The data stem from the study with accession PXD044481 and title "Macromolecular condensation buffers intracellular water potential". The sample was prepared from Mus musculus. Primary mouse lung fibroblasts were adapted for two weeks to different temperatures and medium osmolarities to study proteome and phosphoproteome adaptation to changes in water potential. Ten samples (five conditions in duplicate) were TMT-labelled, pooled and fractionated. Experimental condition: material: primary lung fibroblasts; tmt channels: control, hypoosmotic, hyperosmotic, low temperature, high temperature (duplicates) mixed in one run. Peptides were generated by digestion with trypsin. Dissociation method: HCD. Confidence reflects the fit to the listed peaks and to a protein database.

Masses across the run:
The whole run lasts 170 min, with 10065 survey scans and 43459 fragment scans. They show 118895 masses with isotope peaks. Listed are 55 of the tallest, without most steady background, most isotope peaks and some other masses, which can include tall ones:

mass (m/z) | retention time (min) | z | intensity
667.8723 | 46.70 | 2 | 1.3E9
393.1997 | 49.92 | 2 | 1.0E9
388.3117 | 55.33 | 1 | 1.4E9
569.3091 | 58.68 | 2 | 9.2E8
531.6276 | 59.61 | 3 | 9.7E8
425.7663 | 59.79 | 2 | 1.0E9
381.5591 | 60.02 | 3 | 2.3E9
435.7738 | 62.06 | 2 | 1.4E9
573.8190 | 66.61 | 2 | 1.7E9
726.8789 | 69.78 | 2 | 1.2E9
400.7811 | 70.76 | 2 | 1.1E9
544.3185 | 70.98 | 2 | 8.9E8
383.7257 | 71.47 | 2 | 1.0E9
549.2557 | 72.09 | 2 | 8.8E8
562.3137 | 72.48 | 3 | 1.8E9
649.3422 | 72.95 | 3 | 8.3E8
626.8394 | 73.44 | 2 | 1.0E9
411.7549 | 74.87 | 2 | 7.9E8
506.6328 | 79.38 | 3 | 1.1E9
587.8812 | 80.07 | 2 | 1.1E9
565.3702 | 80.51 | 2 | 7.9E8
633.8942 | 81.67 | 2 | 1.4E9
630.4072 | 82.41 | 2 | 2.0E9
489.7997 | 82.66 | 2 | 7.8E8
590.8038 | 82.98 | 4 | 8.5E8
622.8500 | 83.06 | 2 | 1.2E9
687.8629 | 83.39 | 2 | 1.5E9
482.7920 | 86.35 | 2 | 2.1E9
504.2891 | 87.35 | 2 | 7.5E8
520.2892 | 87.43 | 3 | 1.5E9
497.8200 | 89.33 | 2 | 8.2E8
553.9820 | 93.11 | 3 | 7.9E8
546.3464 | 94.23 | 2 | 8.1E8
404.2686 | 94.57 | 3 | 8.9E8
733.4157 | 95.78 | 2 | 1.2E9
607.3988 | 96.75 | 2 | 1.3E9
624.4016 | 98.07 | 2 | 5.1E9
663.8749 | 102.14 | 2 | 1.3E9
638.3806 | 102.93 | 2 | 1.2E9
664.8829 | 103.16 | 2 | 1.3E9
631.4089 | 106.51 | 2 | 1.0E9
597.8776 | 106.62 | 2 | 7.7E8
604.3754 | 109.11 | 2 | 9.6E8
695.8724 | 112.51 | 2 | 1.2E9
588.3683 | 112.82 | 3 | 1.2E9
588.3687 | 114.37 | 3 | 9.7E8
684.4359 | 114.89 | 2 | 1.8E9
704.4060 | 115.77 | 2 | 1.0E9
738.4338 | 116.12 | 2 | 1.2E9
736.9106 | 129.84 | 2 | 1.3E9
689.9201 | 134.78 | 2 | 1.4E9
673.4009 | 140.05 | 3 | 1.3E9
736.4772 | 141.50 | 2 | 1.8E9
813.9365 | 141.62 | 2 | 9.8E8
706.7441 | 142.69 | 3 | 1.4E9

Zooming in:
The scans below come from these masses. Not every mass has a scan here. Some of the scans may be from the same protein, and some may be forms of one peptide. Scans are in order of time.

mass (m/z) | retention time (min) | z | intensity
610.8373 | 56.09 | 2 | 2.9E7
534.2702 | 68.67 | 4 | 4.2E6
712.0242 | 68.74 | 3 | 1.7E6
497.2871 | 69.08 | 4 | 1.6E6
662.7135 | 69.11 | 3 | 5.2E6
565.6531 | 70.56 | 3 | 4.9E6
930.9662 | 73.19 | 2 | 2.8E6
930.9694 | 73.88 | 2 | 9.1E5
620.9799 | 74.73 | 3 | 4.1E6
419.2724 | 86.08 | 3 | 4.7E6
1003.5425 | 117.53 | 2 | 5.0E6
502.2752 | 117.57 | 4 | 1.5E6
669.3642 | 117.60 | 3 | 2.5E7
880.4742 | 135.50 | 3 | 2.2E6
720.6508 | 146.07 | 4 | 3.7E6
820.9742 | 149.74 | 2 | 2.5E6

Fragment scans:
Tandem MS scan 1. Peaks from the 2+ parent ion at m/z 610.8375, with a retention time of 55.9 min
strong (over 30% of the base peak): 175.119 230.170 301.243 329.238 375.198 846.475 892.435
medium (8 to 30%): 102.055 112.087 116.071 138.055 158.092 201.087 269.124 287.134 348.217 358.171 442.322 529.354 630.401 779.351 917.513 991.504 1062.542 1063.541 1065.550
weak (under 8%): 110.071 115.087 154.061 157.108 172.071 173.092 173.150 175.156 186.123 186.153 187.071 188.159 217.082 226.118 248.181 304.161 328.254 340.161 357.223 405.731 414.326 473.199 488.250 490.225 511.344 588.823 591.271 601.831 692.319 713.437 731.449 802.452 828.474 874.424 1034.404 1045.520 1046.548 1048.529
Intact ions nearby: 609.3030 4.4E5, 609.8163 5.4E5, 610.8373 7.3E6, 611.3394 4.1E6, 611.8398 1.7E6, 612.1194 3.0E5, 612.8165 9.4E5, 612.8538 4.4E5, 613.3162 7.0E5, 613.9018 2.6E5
Fragment matches: {"y(1)": 175.12, "y(2)": 304.16, "y(3)": 375.20, "y(4)": 490.23, "y(5)": 591.27, "y(6)": 692.32, "y(7)": 779.35, "y(8)": 892.44, "b(1)": 329.24, "b(2)": 442.32, "b(3)": 529.35, "b(4)": 630.40, "b(5)": 731.45, "b(6)": 846.48, "b(7)": 917.51, "b(8)": 1046.55, "y(1)-18": 157.11, "y(1)-17": 158.09, "y(2)-17": 287.13, "y(3)-17": 358.17, "y(4)-17": 473.20, "y(8)-18": 874.42, "b(3)-18": 511.34, "b(5)-18": 713.44, "a(1)": 301.24, "a(2)": 414.33, "precursor-18^2": 601.83, "AE-28 internal": 173.09, "DA internal": 187.07, "AE internal": 201.09, "TD internal": 217.08, "E immonium": 102.06, "R-17 immonium": 112.09, "tag ion": 230.17}
Assignment: [+229.1629]-VISTTDAER - confident, 99%
Source protein: Phosphoacetylglucosamine mutase (Pgm3, Q9CYR6)

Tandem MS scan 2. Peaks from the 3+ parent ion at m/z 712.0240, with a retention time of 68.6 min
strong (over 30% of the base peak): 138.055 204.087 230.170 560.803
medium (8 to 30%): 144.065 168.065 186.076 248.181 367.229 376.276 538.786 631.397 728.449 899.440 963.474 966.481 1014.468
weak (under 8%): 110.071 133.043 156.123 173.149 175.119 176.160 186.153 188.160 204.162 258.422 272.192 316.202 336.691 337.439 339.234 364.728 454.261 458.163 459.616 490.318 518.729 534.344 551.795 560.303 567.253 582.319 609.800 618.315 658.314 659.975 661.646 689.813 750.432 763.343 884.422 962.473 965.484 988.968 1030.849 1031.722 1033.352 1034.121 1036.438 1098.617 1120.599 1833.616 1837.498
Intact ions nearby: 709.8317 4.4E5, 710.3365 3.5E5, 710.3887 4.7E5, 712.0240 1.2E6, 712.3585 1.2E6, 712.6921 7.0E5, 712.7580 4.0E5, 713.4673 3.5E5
Fragment matches: {"y(1)": 376.28, "y(3)": 534.34, "y(4)": 631.40, "y(4)^2": 316.20, "y(5)": 728.45, "y(5)^2": 364.73, "y(8)": 1098.62, "y(9)^2": 618.32, "y(14)^2": 884.42, "b(1)": 367.23, "b(2)": 454.26, "b(3)": 582.32, "b(6)": 899.44, "b(7)^2": 518.73, "b(8)^2": 567.25, "y(9)-17^2": 609.80, "a(1)": 339.23, "H immonium": 110.07, "C(cam) immonium": 133.04, "tag ion": 230.17}
Assignment: [+229.1629]-HSQTTDDPLC[+57.0215]PPGTK[+229.1629] and a sodium ion in place of a proton (+21.982 Da), position not fixed by the fragments - probable, 90%
Source protein: Collagen alpha-1(IV) chain (Col4a1, P02463)

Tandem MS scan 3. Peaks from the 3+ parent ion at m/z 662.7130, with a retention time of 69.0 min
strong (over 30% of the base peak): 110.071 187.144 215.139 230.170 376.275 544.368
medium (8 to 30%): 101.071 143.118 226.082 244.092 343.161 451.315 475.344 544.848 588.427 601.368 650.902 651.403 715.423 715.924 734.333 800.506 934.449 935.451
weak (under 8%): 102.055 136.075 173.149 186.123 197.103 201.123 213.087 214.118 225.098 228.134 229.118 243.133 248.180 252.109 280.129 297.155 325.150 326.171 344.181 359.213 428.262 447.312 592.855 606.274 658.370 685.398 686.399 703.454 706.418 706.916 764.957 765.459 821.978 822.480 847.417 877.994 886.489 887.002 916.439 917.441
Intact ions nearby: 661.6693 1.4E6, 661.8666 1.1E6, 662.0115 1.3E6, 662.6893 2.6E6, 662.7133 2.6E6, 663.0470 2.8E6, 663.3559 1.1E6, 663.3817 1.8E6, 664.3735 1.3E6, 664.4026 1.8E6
Fragment matches: {"y(1)": 376.28, "y(2)": 447.31, "y(3)": 544.37, "y(4)^2": 451.32, "y(7)^2": 601.37, "y(8)^2": 650.90, "y(9)^2": 715.42, "y(10)^2": 764.96, "y(11)^2": 821.98, "b(2)": 215.14, "b(3)": 344.18, "y(7)-17^2": 592.86, "y(9)-18^2": 706.42, "y(9)-17^2": 706.92, "y(12)-17^2": 877.99, "b(3)-18": 326.17, "a(2)": 187.14, "NV-28 internal": 186.12, "VE-28 internal": 201.12, "NV internal": 214.12, "EN-18 internal": 226.08, "VE internal": 229.12, "LE internal": 243.13, "EN internal": 244.09, "ENV-18 internal": 325.15, "ENV internal": 343.16, "NGEK[+229.1629] internal": 658.37, "E immonium": 102.06, "tag ion": 230.17, "y(8)^2 13C": 651.40, "y(9)^2 13C": 715.92, "y(10)^2 13C": 765.46, "y(11)^2 13C": 822.48}
Assignment: TLENVEVNGEK[+229.1629]PAK[+229.1629] - confident, 99%
Source protein: Peptidyl-prolyl cis-trans isomerase D (Ppid, Q9CR16)

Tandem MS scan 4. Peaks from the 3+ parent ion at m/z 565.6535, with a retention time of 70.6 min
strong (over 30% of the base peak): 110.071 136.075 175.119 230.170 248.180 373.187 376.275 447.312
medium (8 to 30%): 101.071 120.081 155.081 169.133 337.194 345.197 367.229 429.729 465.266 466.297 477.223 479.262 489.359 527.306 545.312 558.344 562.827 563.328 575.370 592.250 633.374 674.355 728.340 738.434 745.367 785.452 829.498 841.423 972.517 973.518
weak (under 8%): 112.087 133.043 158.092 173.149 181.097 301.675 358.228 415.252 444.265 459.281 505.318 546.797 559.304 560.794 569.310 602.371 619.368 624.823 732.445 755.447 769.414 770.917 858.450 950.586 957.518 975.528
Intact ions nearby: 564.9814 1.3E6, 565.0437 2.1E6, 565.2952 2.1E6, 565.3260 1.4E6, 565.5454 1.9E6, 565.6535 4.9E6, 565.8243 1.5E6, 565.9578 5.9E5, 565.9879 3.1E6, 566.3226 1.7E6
Fragment matches: {"y(1)": 376.28, "y(2)": 447.31, "y(3)": 575.37, "y(4)": 738.43, "y(6)": 950.59, "b(1)": 345.20, "b(4)": 745.37, "b(4)^2": 373.19, "b(5)": 858.45, "b(5)^2": 429.73, "b(6)": 957.52, "b(6)^2": 479.26, "b(7)^2": 560.79, "b(8)^2": 624.82, "y(3)-17": 558.34, "b(4)-17": 728.34, "b(5)-17": 841.42, "Q immonium": 101.07, "R-17 immonium": 112.09, "Y immonium": 136.08, "tag ion": 230.17}
Assignment: [+229.1629]-DREDLVYQAK[+229.1629] - confident, 99%
Source protein: 14-3-3 protein epsilon (Ywhae, P62259)

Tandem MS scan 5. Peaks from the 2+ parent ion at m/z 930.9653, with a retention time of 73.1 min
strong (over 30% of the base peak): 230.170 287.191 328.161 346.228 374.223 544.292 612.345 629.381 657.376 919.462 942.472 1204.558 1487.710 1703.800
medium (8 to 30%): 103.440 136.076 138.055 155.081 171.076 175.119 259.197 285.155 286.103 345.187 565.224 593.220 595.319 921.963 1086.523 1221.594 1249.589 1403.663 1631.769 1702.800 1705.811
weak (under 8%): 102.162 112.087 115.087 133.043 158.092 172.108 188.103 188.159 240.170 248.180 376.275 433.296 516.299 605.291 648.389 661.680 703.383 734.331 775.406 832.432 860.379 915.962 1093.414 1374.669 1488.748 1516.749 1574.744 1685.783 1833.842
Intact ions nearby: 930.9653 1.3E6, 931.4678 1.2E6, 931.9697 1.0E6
Fragment matches: {"y(1)": 175.12, "y(3)": 345.19, "y(6)": 612.35, "y(7)": 775.41, "y(8)": 832.43, "y(9)": 919.46, "y(12)": 1204.56, "y(14)": 1374.67, "y(15)": 1487.71, "y(16)": 1574.74, "b(1)": 287.19, "b(2)": 374.22, "b(4)": 544.29, "b(5)": 657.38, "b(8)": 942.47, "b(10)": 1086.52, "b(11)": 1249.59, "b(13)": 1403.66, "b(14)": 1516.75, "y(1)-17": 158.09, "y(3)-17": 328.16, "y(6)-17": 595.32, "a(1)": 259.20, "a(2)": 346.23, "a(4)": 516.30, "a(5)": 629.38, "a(11)": 1221.59, "a(14)": 1488.75, "precursor-18^2": 921.96, "PG internal": 155.08, "P[+15.9949]G internal": 171.08, "P[+15.9949]GD internal": 286.10, "P[+15.9949]GDSGY internal": 593.22, "R-17 immonium": 112.09, "Y immonium": 136.08, "tag ion": 230.17}
Assignment: [+229.1629]-GSP[+15.9949]GIP[+15.9949]GDSGYPGLP[+15.9949]GR - likely, 75%
Source protein: Collagen alpha-1(IV) chain (Col4a1, P02463), if the peptide is right

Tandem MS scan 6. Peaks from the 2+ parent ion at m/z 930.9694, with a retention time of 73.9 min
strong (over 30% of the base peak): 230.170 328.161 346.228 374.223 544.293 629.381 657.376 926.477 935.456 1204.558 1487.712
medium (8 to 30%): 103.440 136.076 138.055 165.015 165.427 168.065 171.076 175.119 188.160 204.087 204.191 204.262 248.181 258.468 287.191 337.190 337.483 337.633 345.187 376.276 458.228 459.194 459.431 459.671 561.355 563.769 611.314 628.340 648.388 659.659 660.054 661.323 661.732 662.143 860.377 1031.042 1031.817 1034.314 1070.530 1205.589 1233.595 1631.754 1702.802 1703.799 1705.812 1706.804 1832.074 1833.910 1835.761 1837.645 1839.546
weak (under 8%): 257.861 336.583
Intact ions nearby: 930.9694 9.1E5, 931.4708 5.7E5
Fragment matches: {"y(1)": 175.12, "y(3)": 345.19, "y(6)": 628.34, "y(9)": 935.46, "y(12)": 1204.56, "y(15)": 1487.71, "b(1)": 287.19, "b(2)": 374.22, "b(4)": 544.29, "b(5)": 657.38, "b(8)": 926.48, "b(10)": 1070.53, "b(11)": 1233.60, "y(3)-17": 328.16, "y(6)-17": 611.31, "a(2)": 346.23, "a(5)": 629.38, "P[+15.9949]G internal": 171.08, "Y immonium": 136.08, "tag ion": 230.17}
Assignment: [+229.1629]-GSP[+15.9949]GIPGDSGYP[+15.9949]GLP[+15.9949]GR - likely, 75%
Source protein: Collagen alpha-1(IV) chain (Col4a1, P02463), if the peptide is right

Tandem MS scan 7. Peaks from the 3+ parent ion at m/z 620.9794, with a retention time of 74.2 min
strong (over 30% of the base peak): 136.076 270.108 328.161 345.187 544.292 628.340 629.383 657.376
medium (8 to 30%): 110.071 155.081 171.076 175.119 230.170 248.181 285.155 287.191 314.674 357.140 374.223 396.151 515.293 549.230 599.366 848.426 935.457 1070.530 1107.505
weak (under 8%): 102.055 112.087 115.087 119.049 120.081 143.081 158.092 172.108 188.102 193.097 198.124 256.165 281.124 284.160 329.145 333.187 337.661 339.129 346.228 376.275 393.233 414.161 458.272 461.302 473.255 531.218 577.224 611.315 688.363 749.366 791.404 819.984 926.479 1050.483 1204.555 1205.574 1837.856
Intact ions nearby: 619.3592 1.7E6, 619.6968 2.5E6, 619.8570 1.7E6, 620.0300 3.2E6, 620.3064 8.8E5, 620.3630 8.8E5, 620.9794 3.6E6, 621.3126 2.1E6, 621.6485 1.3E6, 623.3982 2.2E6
Fragment matches: {"y(1)": 175.12, "y(3)": 345.19, "y(4)": 458.27, "y(5)": 515.29, "y(6)": 628.34, "y(6)^2": 314.67, "y(7)": 791.40, "y(8)": 848.43, "y(9)": 935.46, "y(10)": 1050.48, "y(11)": 1107.51, "y(12)": 1204.56, "b(1)": 287.19, "b(2)": 374.22, "b(4)": 544.29, "b(5)": 657.38, "b(8)": 926.48, "b(10)": 1070.53, "y(1)-17": 158.09, "y(3)-17": 328.16, "y(6)-17": 611.32, "a(2)": 346.23, "a(5)": 629.38, "P[+15.9949]G-28 internal": 143.08, "PG internal": 155.08, "P[+15.9949]G internal": 171.08, "PGD internal": 270.11, "P[+15.9949]GI internal": 284.16, "PGDS internal": 357.14, "PGDSG internal": 414.16, "PGDSGY internal": 577.22, "R-17 immonium": 112.09, "Y immonium": 136.08, "tag ion": 230.17}
Assignment: [+229.1629]-GSP[+15.9949]GIPGDSGYP[+15.9949]GLP[+15.9949]GR - likely, 75%
Source protein: Collagen alpha-1(IV) chain (Col4a1, P02463), if the peptide is right

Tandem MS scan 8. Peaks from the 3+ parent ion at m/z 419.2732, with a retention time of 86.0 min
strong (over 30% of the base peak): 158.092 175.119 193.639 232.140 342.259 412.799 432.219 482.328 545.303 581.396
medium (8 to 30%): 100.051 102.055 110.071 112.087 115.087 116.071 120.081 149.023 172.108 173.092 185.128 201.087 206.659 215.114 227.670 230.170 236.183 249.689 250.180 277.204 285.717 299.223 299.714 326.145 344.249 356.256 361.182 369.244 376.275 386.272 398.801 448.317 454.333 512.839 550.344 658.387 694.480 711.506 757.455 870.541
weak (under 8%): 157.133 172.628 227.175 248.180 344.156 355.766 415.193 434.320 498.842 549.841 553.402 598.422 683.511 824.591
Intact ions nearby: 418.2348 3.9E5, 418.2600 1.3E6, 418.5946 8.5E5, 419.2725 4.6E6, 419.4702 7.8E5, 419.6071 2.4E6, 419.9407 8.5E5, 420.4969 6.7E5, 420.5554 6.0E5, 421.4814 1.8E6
Fragment matches: {"y(1)": 175.12, "y(2)": 232.14, "y(3)": 361.18, "y(4)": 432.22, "y(5)": 545.30, "y(6)": 658.39, "y(7)": 757.46, "y(8)": 870.54, "b(1)": 386.27, "b(1)^2": 193.64, "b(2)^2": 250.18, "b(3)": 598.42, "b(3)^2": 299.71, "b(4)": 711.51, "b(4)^2": 356.26, "b(5)": 824.59, "b(5)^2": 412.80, "b(6)^2": 448.32, "b(7)^2": 512.84, "y(1)-17": 158.09, "y(2)-17": 215.11, "y(3)-17": 344.16, "y(4)-17": 415.19, "b(2)-17": 482.33, "b(3)-17": 581.40, "b(4)-17": 694.48, "a(4)": 683.51, "LA-28 internal": 157.13, "AE-28 internal": 173.09, "LA internal": 185.13, "AE internal": 201.09, "LL internal": 227.18, "E immonium": 102.06, "R-17 immonium": 112.09, "tag ion": 230.17}
Assignment: [+229.1629]-RIVLLAEGR - confident, 99%
Source protein: Putative adenosylhomocysteinase 3 (Ahcyl2, Q68FL4)

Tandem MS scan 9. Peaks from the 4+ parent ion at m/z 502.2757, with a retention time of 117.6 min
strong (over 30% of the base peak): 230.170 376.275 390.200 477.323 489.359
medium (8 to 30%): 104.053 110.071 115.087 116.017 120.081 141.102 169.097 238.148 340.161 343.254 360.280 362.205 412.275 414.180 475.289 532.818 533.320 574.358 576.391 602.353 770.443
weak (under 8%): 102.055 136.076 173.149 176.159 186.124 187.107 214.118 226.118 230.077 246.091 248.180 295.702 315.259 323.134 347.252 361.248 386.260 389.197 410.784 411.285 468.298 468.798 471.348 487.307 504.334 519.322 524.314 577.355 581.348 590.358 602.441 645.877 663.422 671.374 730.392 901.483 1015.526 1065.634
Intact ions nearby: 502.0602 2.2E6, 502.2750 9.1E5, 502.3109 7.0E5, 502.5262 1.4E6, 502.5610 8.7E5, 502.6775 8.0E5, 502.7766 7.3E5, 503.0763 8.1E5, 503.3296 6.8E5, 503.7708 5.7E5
Fragment matches: {"y(1)": 376.28, "y(2)": 477.32, "y(3)": 576.39, "y(4)": 663.42, "b(1)": 343.25, "b(3)": 602.35, "b(5)": 770.44, "b(6)": 901.48, "b(7)": 1015.53, "a(1)": 315.26, "a(2)": 475.29, "a(3)": 574.36, "PAMN internal": 414.18, "M immonium": 104.05, "tag ion": 230.17}
Assignment: [+229.1629]-LC[+57.0215]VPAMNVNDSVTK[+229.1629] - confident, 99%
Source protein: Putative adenosylhomocysteinase 3 (Ahcyl2, Q68FL4) (or a close relative)

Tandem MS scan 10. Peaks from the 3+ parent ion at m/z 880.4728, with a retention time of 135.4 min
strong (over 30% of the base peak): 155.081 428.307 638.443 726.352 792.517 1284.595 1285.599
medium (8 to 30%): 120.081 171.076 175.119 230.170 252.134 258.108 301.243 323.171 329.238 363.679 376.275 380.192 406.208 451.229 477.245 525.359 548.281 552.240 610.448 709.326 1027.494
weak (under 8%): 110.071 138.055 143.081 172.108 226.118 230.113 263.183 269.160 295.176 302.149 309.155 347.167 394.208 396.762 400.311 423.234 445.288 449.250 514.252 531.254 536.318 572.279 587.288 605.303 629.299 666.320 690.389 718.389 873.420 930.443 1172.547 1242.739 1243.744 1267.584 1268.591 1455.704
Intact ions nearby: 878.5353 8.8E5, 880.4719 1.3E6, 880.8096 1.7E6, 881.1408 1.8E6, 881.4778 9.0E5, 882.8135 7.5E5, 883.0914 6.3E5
Fragment matches: {"y(1)": 175.12, "y(3)": 347.17, "y(5)": 572.28, "y(6)": 629.30, "y(7)": 726.35, "y(7)^2": 363.68, "y(8)": 873.42, "y(9)": 930.44, "y(10)": 1027.49, "y(10)^2": 514.25, "y(13)": 1284.60, "b(1)": 329.24, "b(2)": 428.31, "b(3)": 525.36, "b(4)": 638.44, "b(6)": 792.52, "b(12)": 1242.74, "y(7)-17": 709.33, "a(1)": 301.24, "a(2)": 400.31, "a(4)": 610.45, "AA internal": 143.08, "PG internal": 155.08, "P[+15.9949]G internal": 171.08, "PQ internal": 226.12, "PGP internal": 252.13, "P[+15.9949]GS internal": 258.11, "PGF internal": 302.15, "GPPG internal": 309.16, "PPGA internal": 323.17, "PGPQ internal": 380.19, "PPGAA internal": 394.21, "PGPPG internal": 406.21, "PPGAAG internal": 451.23, "PGPPGA internal": 477.25, "PGPQGD internal": 552.24, "F immonium": 120.08, "tag ion": 230.17, "b(12) 13C": 1243.74, "y(13) 13C": 1285.60}
Assignment: [+229.1629]-VVPLPGPPGAAGLP[+15.9949]GSPGFPGPQGDR - likely, 70%
Source protein: Collagen alpha-1(IV) chain (Col4a1, P02463), if the peptide is right

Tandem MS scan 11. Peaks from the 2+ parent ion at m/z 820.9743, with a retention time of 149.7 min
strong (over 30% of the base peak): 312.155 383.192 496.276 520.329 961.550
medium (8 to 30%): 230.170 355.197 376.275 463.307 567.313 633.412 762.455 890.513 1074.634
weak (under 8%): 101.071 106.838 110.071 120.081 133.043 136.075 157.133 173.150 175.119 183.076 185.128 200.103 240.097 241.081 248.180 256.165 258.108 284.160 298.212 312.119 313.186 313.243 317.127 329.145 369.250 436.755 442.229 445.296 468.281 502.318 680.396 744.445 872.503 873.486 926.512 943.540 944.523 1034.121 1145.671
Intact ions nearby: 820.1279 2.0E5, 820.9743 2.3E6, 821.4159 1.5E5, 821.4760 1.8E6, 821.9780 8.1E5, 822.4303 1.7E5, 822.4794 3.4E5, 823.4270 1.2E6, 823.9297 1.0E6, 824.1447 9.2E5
Fragment matches: none
Assignment: not identified

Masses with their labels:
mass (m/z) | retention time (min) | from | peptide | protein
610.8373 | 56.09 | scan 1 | [+229.1629]-VISTTDAER | Pgm3
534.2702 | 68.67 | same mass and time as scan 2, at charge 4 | [+229.1629]-HSQTTDDPLC[+57.0215]PPGTK[+229.1629] with a sodium ion in place of a proton (+21.982 Da) (unlocalised) | Col4a1
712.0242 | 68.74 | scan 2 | [+229.1629]-HSQTTDDPLC[+57.0215]PPGTK[+229.1629], carrying a sodium ion in place of a proton (+21.982 Da) at an undetermined site | Col4a1
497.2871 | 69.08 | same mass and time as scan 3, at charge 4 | TLENVEVNGEK[+229.1629]PAK[+229.1629] | Ppid
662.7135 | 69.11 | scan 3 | TLENVEVNGEK[+229.1629]PAK[+229.1629] | Ppid
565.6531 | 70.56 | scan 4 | [+229.1629]-DREDLVYQAK[+229.1629] | Ywhae
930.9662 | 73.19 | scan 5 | [+229.1629]-GSP[+15.9949]GIP[+15.9949]GDSGYPGLP[+15.9949]GR (uncertain) | Col4a1, if the peptide is right
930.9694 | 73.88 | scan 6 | [+229.1629]-GSP[+15.9949]GIPGDSGYP[+15.9949]GLP[+15.9949]GR (uncertain) | Col4a1, if the peptide is right
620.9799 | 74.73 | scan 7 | [+229.1629]-GSP[+15.9949]GIPGDSGYP[+15.9949]GLP[+15.9949]GR (uncertain) | Col4a1, if the peptide is right
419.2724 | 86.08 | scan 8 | [+229.1629]-RIVLLAEGR | Ahcyl2
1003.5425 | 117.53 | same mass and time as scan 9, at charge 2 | [+229.1629]-LC[+57.0215]VPAMNVNDSVTK[+229.1629] | Ahcyl2 (or a close relative)
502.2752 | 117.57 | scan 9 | [+229.1629]-LC[+57.0215]VPAMNVNDSVTK[+229.1629] | Ahcyl2 (or a close relative)
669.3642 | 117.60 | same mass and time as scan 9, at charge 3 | [+229.1629]-LC[+57.0215]VPAMNVNDSVTK[+229.1629] | Ahcyl2 (or a close relative)
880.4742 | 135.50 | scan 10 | [+229.1629]-VVPLPGPPGAAGLP[+15.9949]GSPGFPGPQGDR (uncertain) | Col4a1, if the peptide is right
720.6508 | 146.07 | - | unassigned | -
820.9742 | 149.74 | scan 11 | unassigned | -

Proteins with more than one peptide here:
- Scans 8 and 9: 2 peptides of Putative adenosylhomocysteinase 3 (Ahcyl2, Q68FL4). These scans cover residues 354-367 and 516-524 of its 613 residues. 1 of the peptides could also come from a close relative.